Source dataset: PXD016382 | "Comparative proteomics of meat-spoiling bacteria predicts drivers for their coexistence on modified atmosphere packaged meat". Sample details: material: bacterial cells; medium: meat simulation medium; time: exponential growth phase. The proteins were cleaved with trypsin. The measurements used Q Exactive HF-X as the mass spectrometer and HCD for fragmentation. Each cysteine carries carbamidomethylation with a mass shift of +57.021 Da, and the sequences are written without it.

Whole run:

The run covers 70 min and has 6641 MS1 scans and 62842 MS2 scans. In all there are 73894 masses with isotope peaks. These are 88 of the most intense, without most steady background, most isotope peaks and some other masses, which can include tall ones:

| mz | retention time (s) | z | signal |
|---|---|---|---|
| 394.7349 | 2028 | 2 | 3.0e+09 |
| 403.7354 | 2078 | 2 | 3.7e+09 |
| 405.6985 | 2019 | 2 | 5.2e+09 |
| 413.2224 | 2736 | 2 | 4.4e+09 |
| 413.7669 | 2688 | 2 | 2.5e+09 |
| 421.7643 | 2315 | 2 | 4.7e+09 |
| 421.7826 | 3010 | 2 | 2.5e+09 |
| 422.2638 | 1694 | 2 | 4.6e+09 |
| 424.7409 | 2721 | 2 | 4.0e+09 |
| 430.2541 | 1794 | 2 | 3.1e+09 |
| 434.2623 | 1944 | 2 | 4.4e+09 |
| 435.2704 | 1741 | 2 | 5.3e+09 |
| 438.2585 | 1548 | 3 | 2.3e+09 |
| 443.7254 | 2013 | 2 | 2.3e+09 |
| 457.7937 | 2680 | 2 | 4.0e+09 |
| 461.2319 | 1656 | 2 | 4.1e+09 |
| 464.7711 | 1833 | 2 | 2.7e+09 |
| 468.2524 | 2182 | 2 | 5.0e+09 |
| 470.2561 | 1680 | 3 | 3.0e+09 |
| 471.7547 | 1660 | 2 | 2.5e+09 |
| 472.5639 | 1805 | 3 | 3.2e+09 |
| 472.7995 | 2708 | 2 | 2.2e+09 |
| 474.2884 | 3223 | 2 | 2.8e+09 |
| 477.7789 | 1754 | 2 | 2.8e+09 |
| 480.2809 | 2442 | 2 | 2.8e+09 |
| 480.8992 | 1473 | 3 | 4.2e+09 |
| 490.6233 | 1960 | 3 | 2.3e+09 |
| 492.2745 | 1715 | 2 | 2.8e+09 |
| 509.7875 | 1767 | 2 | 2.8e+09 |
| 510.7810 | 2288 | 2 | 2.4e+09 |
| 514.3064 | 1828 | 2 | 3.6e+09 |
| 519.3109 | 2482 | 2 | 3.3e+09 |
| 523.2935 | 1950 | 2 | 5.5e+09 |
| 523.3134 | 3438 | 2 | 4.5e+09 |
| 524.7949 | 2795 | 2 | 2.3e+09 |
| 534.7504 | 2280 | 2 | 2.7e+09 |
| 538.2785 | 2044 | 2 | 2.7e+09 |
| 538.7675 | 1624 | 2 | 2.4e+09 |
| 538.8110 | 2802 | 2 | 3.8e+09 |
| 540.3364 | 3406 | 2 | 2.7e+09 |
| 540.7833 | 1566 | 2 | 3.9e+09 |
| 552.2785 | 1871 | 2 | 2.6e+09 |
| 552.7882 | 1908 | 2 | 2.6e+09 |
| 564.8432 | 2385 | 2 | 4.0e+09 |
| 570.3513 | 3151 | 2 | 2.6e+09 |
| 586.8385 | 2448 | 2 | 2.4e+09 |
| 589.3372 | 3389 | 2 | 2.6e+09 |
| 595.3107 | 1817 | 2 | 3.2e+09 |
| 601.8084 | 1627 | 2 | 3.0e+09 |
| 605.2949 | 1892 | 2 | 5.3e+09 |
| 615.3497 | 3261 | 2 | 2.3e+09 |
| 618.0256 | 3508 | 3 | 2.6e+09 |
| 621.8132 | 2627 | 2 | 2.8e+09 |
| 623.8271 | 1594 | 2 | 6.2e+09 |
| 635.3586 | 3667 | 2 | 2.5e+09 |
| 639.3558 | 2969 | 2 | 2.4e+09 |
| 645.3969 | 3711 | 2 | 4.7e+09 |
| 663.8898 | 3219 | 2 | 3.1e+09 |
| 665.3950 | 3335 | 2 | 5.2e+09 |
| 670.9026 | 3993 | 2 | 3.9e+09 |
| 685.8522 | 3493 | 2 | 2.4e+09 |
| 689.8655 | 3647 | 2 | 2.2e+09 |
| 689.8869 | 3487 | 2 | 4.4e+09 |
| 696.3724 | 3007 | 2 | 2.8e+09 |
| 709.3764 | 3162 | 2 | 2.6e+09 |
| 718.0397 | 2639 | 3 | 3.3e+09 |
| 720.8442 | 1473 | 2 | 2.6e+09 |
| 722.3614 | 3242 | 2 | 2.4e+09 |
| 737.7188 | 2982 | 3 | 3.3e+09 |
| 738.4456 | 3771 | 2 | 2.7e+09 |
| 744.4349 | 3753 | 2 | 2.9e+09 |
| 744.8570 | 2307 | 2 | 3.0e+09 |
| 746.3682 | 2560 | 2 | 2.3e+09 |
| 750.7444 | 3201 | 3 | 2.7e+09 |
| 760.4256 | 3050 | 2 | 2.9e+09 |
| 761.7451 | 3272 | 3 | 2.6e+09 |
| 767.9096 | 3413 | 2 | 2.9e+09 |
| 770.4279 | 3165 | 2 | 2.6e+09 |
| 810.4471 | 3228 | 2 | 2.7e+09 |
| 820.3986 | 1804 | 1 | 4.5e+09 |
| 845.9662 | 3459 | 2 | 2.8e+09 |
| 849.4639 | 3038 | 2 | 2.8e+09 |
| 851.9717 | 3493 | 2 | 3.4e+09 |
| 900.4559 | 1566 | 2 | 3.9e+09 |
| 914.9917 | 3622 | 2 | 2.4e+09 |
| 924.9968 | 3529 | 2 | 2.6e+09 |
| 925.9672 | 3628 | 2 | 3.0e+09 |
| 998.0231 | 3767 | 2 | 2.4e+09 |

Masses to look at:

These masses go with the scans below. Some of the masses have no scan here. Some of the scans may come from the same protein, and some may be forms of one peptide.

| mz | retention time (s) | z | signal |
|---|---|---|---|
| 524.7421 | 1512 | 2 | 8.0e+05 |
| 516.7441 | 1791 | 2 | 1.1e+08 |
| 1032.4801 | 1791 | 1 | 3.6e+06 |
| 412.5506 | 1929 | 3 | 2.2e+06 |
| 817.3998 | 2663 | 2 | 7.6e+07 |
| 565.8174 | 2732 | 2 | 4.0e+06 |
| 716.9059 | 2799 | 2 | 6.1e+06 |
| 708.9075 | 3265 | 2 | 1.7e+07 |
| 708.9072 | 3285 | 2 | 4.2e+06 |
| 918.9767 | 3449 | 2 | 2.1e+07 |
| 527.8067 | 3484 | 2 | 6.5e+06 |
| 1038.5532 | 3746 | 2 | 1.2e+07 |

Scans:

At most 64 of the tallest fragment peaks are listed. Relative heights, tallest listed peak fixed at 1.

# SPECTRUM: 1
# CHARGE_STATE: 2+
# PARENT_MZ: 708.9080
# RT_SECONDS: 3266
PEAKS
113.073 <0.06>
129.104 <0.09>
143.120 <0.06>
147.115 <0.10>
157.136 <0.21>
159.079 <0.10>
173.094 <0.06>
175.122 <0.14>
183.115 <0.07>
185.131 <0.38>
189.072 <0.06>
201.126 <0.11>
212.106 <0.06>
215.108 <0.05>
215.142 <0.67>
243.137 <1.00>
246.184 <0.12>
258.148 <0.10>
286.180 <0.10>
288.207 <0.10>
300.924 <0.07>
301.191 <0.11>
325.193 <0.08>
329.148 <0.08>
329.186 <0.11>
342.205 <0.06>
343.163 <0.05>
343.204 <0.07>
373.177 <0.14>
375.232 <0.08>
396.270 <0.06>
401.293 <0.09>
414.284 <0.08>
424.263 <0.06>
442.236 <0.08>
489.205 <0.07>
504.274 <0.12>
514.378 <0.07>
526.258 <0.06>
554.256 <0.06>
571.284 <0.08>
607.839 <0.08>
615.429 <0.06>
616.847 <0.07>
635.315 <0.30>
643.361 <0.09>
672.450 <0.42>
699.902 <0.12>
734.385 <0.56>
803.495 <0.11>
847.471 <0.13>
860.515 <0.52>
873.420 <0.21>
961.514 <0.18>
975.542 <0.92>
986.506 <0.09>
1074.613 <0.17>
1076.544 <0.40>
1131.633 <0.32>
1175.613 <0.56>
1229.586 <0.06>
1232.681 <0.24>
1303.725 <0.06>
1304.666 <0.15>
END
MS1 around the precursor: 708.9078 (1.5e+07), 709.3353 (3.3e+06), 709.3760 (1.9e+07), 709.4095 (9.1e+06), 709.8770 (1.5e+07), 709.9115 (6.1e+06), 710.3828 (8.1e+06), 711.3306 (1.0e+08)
Candidate sequences:
#1 IATGVDGMGTIILR - 0.99
Peak assignments: 157.136: a2, 159.079: internal TG, 173.094: internal AT, 175.122: y1, 185.131: b2, 189.072: internal GM, 215.142: internal TI, 258.148: internal TGV, 286.180: b3, 288.207: y2, 325.193: b4-H2O, 329.148: internal GVDG, 329.186: internal ATGV, 343.204: b4, 373.177: internal TGVD, 401.293: y3, 424.263: b5-H2O, 514.378: y4, 607.839: y12-H2O^2+, 615.429: y5, 616.847: y12^2+, 643.361: y13-H2O^2+, 672.450: y6, 699.902: precursor-H2O^2+, 803.495: y7, 860.515: y8, 975.542: y9, 1074.613: y10, 1131.633: y11, 1232.681: y12, 1303.725: y13
Probable second peptide in the scan: IEVDNIVMEEVK (2+, m/z 709.38): 147.115: y1, 243.137: b2, 246.184: y2, 342.205: b3, 375.232: y3, 504.274: y4, 571.284: b5, 635.315: y5, 734.385: y6, 847.471: y7, 961.514: y8, 1076.544: y9, 1175.613: y10, 1304.666: y11

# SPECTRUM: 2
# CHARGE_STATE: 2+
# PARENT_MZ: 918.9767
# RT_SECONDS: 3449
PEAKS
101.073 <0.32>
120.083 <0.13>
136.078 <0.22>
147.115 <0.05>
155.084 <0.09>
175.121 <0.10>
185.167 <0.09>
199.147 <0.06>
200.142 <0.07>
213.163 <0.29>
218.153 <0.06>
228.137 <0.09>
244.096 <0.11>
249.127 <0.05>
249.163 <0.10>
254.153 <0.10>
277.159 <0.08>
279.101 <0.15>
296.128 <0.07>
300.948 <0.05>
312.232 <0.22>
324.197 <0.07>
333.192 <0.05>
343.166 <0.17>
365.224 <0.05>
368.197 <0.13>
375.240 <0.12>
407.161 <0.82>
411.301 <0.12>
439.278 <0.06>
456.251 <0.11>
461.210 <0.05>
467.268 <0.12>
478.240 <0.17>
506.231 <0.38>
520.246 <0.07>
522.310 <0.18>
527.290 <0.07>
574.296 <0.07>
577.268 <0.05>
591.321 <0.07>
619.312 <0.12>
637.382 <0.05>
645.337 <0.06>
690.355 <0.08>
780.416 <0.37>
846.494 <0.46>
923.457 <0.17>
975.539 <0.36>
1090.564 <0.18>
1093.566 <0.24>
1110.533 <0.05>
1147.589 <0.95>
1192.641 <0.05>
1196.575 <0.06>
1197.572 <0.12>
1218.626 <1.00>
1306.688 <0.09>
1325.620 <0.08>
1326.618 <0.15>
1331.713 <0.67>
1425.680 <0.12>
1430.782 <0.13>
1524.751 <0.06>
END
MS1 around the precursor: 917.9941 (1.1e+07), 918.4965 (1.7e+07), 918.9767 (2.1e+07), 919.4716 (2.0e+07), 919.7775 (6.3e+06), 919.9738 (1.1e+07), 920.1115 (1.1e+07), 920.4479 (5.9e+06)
Candidate sequences:
#1 YDQVLAGDEPNIFSLR - 0.99
Peak assignments: 101.073: imm. Q, 120.083: imm. F, 136.078: imm. Y, 175.121: y1, 185.167: internal VL-CO, 200.142: internal QV-CO, 213.163: internal VL, 228.137: internal QV, 244.096: internal DQ, 279.101: b2, 343.166: internal DQV, 375.240: y3, 407.161: b3, 456.251: internal DQVL, 506.231: b4, 522.310: y4, 574.296: y10^2+, 591.321: a5, 619.312: b5, 690.355: b6, 846.494: y7, 975.539: y8, 1090.564: y9, 1147.589: y10, 1218.626: y11, 1331.713: y12, 1430.782: y13
Probable second peptide in the scan: IYPGVNVGIGGDDTLFAK (2+, m/z 918.49): 147.115: y1, 218.153: y2, 277.159: b2, 365.224: y3, 923.457: y9, 1093.566: y11, 1192.641: y12, 1306.688: y13

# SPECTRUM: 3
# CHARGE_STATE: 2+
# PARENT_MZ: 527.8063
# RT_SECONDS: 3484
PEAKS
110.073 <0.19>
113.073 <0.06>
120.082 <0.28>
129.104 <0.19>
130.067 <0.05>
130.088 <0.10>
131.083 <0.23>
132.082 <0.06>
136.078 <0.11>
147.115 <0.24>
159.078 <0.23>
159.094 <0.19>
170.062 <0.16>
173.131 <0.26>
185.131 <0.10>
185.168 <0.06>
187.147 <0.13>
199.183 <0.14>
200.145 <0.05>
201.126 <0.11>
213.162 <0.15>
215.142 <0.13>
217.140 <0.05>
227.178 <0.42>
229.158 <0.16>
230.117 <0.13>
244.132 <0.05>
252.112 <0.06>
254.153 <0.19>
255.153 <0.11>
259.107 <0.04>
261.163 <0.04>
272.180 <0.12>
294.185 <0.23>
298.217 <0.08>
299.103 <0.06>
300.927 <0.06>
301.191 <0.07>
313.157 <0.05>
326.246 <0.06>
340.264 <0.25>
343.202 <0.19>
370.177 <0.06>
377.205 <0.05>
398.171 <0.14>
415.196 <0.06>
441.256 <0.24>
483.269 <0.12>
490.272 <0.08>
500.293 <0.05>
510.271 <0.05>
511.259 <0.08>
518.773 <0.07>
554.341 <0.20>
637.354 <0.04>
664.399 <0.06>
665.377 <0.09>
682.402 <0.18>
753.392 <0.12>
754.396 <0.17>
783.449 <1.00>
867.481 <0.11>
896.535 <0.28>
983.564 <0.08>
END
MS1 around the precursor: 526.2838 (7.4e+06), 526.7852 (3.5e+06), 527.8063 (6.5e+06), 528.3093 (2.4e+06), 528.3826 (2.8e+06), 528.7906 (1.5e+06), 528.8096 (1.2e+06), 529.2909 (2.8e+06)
Candidate sequences:
#1 ASITQLFFK - 0.99
Peak assignments: 120.082: imm. F, 129.104: y1-H2O, 130.088: y1-NH3, 131.083: a2, 147.115: y1, 159.078: b2, 173.131: internal SI-CO, 187.147: internal IT-CO, 201.126: internal SI, 215.142: internal IT, 230.117: internal TQ, 254.153: b3-H2O, 261.163: internal LF, 294.185: y2, 343.202: internal ITQ, 441.256: y3, 490.272: internal TQLF, 554.341: y4, 665.377: y5-NH3, 682.402: y5, 783.449: y6, 896.535: y7, 983.564: y8

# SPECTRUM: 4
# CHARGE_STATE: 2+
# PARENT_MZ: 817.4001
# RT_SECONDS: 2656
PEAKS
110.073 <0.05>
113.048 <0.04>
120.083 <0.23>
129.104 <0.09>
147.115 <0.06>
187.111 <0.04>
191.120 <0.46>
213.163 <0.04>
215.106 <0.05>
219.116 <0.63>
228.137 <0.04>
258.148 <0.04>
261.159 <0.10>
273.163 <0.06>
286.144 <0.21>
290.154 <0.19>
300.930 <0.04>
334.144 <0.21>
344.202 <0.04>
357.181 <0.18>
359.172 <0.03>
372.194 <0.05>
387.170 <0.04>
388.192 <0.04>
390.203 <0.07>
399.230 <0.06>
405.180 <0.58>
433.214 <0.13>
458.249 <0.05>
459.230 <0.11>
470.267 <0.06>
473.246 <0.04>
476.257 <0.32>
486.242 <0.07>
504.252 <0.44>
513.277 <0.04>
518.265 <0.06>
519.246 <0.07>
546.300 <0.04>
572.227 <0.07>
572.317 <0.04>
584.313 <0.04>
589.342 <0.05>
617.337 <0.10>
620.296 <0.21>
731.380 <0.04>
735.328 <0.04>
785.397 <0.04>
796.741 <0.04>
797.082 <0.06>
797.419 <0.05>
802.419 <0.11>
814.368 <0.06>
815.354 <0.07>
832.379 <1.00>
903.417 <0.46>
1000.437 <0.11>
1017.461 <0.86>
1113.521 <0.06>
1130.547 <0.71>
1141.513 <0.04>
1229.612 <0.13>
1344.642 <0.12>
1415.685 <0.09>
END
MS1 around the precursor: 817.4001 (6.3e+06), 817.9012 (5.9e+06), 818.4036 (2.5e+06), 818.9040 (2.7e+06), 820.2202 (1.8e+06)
Candidate sequences:
#1 AFADVINAPDTEENK - 0.99
Peak assignments: 120.083: imm. F, 129.104: y1-H2O, 147.115: y1, 187.111: internal DV-CO, 191.120: a2, 213.163: internal VI, 215.106: internal DV, 219.116: b2, 228.137: internal IN, 261.159: y2, 286.144: internal ADV, 290.154: b3, 334.144: internal FAD, 372.194: y3-H2O, 387.170: b4-H2O, 390.203: y3, 399.230: internal ADVI, 405.180: b4, 433.214: internal FADV, 476.257: a5, 486.242: b5-H2O, 504.252: b5, 519.246: y4, 572.227: internal PDTEE, 589.342: a6, 617.337: b6, 620.296: y5, 731.380: b7, 735.328: y6, 785.397: b8-NH3, 802.419: b8, 814.368: y7-H2O, 815.354: y7-NH3, 832.379: y7, 903.417: y8, 1000.437: y9-NH3, 1017.461: y9, 1113.521: y10-NH3, 1130.547: y10, 1229.612: y11, 1344.642: y12, 1415.685: y13

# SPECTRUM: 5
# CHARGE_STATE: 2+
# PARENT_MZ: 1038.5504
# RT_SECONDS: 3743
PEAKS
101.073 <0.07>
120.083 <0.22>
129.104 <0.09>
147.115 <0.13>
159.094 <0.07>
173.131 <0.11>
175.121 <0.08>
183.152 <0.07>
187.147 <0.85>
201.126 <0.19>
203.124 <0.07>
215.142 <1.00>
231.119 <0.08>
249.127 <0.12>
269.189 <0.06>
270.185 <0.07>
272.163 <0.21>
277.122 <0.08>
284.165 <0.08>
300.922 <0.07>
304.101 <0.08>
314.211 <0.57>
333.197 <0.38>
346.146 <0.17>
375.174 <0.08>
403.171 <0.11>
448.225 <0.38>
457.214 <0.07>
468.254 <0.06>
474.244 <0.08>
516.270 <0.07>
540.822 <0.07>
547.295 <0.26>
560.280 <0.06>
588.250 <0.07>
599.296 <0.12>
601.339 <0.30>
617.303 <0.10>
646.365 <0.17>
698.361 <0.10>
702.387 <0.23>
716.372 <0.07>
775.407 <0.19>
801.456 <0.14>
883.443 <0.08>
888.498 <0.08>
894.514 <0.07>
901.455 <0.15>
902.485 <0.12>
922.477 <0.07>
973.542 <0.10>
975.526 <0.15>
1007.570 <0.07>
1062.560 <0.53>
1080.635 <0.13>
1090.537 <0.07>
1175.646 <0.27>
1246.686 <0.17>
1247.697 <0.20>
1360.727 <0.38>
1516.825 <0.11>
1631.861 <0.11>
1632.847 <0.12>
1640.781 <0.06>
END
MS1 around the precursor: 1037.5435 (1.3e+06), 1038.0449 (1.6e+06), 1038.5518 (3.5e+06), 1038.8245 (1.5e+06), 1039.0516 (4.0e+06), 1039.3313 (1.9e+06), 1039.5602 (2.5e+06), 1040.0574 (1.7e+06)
Candidate sequences:
#1 TIVMDGVNAISSIEVVDWK - 0.99
Peak assignments: 129.104: y1-H2O, 147.115: y1, 159.094: imm. W, 173.131: internal IS-CO, 187.147: a2, 201.126: internal IS, 203.124: internal VM-CO, 215.142: b2, 231.119: internal VM, 272.163: internal AIS, 304.101: internal MDG, 314.211: b3, 333.197: y2, 346.146: internal VMD, 403.171: internal VMDG, 448.225: y3, 547.295: y4, 560.280: b5, 599.296: b6-H2O, 617.303: b6, 646.365: y5, 698.361: b7-H2O, 716.372: b7, 775.407: y6, 883.443: b9-H2O, 888.498: y7, 901.455: b9, 922.477: y17-H2O^2+, 975.526: y8, 1062.560: y9, 1175.646: y10, 1246.686: y11, 1247.697: y11 M+1, 1360.727: y12, 1516.825: y14, 1631.861: y15

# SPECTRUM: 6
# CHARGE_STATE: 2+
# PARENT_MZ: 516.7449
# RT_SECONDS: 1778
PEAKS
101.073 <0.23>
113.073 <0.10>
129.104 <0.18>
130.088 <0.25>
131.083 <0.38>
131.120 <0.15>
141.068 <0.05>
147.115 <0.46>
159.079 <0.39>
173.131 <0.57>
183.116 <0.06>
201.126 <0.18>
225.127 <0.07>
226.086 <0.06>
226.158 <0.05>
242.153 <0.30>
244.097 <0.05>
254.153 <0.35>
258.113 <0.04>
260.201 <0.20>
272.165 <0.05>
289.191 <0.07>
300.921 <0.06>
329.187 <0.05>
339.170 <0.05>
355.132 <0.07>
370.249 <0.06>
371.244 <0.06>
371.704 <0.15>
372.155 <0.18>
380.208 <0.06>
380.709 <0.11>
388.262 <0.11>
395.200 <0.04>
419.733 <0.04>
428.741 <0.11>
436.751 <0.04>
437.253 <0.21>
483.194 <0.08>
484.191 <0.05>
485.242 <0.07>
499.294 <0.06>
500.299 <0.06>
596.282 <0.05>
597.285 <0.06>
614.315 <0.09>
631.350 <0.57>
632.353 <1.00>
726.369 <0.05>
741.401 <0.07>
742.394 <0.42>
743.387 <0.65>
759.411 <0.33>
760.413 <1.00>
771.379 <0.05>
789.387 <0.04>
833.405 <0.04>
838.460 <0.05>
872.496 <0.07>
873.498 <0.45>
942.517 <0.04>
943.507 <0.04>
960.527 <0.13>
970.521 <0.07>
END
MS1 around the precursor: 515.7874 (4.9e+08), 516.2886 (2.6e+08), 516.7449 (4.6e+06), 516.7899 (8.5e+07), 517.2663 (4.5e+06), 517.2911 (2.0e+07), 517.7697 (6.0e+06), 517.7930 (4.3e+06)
Candidate sequences:
#1 ENPMVDEAK - 0.85
Peak assignments: 130.088: y1-NH3, 147.115: y1, 201.126: y2-NH3, 226.086: b2-H2O, 244.097: b2, 329.187: y3-H2O, 395.200: y7^2+, 771.379: y7-H2O, 789.387: y7

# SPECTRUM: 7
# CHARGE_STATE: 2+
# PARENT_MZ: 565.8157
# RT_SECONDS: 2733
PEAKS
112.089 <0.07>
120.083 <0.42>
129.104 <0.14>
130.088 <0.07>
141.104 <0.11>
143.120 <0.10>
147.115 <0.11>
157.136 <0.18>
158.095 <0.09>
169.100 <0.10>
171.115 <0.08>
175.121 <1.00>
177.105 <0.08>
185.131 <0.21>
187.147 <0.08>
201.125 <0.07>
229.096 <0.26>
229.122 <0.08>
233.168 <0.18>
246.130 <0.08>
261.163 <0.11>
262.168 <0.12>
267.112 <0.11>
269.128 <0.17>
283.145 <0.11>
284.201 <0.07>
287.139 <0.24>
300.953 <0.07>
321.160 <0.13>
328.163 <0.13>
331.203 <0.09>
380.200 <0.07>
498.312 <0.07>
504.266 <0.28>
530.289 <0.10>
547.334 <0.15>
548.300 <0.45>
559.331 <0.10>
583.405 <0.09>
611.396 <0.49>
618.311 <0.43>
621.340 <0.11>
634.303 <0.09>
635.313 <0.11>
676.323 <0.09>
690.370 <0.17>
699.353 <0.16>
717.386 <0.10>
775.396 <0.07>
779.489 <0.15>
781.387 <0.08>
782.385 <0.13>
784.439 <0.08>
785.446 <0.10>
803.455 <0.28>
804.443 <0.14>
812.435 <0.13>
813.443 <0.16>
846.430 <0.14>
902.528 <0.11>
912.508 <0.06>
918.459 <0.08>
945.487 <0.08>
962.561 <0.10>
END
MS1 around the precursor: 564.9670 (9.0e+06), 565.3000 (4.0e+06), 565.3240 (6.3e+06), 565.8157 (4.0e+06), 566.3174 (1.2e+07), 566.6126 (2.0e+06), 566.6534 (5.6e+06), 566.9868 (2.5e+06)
Candidate sequences:
#1 NNVLMLEAAR - 0.90
Peak assignments: 112.089: imm. R-NH3, 158.095: y1-NH3, 175.121: y1, 229.096: b2, 328.163: b3, 559.331: y5, 690.370: y6, 785.446: y7-H2O, 803.455: y7, 902.528: y8

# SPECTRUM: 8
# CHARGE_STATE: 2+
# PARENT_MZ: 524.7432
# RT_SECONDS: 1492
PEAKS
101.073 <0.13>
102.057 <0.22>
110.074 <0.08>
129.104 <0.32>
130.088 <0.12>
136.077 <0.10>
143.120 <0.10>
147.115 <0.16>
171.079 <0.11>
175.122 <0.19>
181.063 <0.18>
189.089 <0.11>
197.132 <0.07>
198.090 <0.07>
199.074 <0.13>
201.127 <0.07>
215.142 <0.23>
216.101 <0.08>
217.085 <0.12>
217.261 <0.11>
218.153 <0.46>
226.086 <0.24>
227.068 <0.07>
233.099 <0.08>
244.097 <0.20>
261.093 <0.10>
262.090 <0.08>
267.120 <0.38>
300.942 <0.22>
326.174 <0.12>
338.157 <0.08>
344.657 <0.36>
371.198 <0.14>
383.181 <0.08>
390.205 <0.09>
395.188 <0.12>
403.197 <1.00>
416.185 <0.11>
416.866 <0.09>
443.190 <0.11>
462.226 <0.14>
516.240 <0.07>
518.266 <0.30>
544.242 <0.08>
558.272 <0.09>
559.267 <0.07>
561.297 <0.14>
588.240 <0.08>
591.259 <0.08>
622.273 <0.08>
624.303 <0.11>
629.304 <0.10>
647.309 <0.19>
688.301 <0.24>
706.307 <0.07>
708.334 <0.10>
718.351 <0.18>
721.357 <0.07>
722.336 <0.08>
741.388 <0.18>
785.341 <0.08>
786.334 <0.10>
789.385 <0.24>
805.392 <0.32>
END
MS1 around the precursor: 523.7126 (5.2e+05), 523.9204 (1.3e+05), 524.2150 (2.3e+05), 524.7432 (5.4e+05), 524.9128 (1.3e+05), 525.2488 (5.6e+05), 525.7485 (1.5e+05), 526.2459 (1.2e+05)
Compared with scan 6, the neutral mass is about 16.00 Da heavier. The peaks in common include that scan's b2 and y1. Shifted by that mass, divided by the ion's charge: that scan's y7 to 805.392, y7^2+ to 403.197.
Candidate sequences:
#1 ENPM[Oxidation]VDEAK - 0.99
Peak assignments: 102.057: a1, 129.104: y1-H2O, 130.088: y1-NH3, 147.115: y1, 201.127: y2-NH3, 216.101: a2, 218.153: y2, 226.086: b2-H2O, 227.068: b2-NH3, 244.097: b2, 371.198: y7-CH4SO^2+, 403.197: y7^2+, 462.226: y4, 561.297: y5, 588.240: internal PM[Oxidation]VDE, 708.334: y6, 741.388: y7-CH4SO, 805.392: y7

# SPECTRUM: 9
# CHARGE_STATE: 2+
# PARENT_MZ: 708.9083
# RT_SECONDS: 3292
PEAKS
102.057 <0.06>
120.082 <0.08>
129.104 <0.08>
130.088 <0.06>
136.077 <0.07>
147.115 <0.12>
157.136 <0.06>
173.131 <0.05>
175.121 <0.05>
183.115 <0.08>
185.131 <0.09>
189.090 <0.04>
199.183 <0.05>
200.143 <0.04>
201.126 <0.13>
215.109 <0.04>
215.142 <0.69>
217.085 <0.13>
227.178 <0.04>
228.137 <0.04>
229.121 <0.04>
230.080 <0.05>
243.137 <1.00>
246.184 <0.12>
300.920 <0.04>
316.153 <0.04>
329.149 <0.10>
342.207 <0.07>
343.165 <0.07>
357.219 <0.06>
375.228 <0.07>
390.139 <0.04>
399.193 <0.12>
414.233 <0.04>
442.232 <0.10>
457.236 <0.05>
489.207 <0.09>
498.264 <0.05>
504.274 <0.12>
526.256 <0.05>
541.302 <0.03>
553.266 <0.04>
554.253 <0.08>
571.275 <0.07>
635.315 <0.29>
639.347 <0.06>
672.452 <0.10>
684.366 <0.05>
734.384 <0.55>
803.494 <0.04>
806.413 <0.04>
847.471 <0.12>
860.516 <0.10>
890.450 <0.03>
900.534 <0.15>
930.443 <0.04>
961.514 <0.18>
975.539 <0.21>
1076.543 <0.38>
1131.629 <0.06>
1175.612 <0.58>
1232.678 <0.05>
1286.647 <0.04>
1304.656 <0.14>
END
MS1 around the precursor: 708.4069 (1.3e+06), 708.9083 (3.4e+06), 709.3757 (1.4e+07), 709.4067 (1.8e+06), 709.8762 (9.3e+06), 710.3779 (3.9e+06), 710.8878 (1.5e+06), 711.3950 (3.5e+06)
Same precursor as scan 1 and at about the same time. Shared peaks include that scan's b2, y1, y6, y7, y8, y9, y11 and y12.
Candidate sequences:
#1 IATGVDGMGTIILR - 0.90
Peak assignments: 157.136: a2, 175.121: y1, 185.131: b2, 672.452: y6, 803.494: y7, 860.516: y8, 975.539: y9, 1131.629: y11, 1232.678: y12
Probable second peptide in the scan: IEVDNIVMEEVK (2+, m/z 709.38): 147.115: y1, 243.137: b2, 246.184: y2, 342.207: b3, 375.228: y3, 457.236: b4, 504.274: y4, 571.275: b5, 635.315: y5, 684.366: b6, 734.384: y6, 847.471: y7, 961.514: y8, 1076.543: y9, 1175.612: y10, 1304.656: y11

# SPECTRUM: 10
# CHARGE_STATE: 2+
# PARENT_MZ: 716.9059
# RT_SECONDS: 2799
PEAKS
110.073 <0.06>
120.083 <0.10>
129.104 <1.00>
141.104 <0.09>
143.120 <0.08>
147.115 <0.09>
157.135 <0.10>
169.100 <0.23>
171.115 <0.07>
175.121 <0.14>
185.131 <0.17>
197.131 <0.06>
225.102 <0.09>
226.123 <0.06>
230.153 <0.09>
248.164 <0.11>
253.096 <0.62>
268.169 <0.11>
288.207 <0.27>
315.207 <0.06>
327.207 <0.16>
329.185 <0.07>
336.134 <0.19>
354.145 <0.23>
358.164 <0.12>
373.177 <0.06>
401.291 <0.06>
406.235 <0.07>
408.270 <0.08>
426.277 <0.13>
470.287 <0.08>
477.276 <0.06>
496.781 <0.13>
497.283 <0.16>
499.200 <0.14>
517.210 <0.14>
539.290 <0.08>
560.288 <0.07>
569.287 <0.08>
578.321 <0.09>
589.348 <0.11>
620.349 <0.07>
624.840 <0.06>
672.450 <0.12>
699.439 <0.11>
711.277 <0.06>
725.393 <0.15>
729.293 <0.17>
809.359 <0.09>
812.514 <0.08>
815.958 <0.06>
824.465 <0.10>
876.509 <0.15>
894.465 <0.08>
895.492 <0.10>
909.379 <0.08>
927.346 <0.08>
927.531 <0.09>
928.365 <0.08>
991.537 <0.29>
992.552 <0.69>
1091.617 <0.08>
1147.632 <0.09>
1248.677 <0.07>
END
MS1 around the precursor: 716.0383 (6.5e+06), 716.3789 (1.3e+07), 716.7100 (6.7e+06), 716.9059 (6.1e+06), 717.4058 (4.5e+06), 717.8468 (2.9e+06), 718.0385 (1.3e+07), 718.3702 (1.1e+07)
Compared with scan 9, the neutral mass is about 16.00 Da heavier. Recurring here: that scan's b2, y1 and y6. Moved by the same mass: that scan's y8 to 876.509, y9 to 991.537, y11 to 1147.632, y12 to 1248.677.
Candidate sequences:
#1 IATGVDGM[Oxidation]GTIILR - 0.99
Peak assignments: 157.135: a2, 175.121: y1, 185.131: b2, 268.169: b3-H2O, 288.207: y2, 401.291: y3, 539.290: b6-H2O, 624.840: y12^2+, 672.450: y6, 812.514: y8-CH4SO, 876.509: y8, 991.537: y9, 1147.632: y11, 1248.677: y12
Probable second peptide in the scan: DHTYPDPTKVPAVFTASATK (3+, m/z 716.04): 147.115: y1, 248.164: y2, 253.096: b2, 354.145: b3, 406.235: y4, 477.276: y5, 517.210: b4, 578.321: y6, 725.393: y7, 729.293: b6, 824.465: y8, 992.552: y10, 1091.617: y11

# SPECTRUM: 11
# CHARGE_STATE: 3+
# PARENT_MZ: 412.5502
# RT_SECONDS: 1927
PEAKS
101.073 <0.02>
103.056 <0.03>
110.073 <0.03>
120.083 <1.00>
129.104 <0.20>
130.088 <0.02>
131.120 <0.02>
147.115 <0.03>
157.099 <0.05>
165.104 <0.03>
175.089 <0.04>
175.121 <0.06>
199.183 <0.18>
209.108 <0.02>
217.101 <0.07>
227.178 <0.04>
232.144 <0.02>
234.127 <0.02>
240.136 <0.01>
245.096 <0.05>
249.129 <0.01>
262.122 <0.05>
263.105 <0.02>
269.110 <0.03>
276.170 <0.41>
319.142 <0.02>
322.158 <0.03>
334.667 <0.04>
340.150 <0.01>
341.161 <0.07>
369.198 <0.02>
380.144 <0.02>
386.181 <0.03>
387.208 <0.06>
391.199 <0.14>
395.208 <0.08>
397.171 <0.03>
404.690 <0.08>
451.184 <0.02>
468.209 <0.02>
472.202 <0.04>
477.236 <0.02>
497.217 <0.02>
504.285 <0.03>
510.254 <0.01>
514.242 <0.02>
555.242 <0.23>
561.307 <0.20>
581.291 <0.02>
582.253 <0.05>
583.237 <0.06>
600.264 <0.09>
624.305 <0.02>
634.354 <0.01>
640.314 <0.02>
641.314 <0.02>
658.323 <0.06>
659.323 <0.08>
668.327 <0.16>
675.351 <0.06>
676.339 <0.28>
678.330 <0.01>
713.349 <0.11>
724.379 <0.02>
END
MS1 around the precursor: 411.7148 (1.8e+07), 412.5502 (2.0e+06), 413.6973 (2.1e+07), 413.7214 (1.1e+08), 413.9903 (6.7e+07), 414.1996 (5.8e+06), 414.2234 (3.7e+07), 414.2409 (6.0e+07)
Candidate sequences: not identified

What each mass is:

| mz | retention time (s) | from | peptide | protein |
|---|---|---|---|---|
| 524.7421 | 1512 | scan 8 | ENPM[Oxidation]VDEAK | Gfo/Idh/MocA family oxidoreductase (A0AAW9K5K4) |
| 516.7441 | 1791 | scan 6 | ENPMVDEAK | Gfo/Idh/MocA family oxidoreductase (A0AAW9K5K4) |
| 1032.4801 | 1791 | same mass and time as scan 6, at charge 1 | ENPMVDEAK | Gfo/Idh/MocA family oxidoreductase (A0AAW9K5K4) |
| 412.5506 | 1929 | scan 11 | unknown | - |
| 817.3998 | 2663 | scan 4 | AFADVINAPDTEENK | Gfo/Idh/MocA family oxidoreductase (A0AAW9K5K4) |
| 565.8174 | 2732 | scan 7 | NNVLMLEAAR | Gfo/Idh/MocA family oxidoreductase (A0AAW9K5K4) |
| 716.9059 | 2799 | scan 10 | IATGVDGM[Oxidation]GTIILR | Gfo/Idh/MocA family oxidoreductase (A0AAW9K5K4) |
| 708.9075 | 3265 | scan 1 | IATGVDGMGTIILR | Gfo/Idh/MocA family oxidoreductase (A0AAW9K5K4) |
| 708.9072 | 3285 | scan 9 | IATGVDGMGTIILR | Gfo/Idh/MocA family oxidoreductase (A0AAW9K5K4) |
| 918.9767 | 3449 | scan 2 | YDQVLAGDEPNIFSLR | Gfo/Idh/MocA family oxidoreductase (A0AAW9K5K4) |
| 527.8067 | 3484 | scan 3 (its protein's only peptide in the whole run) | ASITQLFFK | Type II CAAX endopeptidase family protein (A0AAW9JL54) (rests on one peptide) |
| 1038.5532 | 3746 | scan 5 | TIVMDGVNAISSIEVVDWK | Gfo/Idh/MocA family oxidoreductase (A0AAW9K5K4) |

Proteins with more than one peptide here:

- Scans 1, 2, 4, 5, 6, 7, 8, 9 and 10: 6 peptides of Gfo/Idh/MocA family oxidoreductase (RAK27_08330, A0AAW9K5K4). These scans cover residues 113-122, 156-171, 205-218, 246-264 and 277-300 of its 334 residues.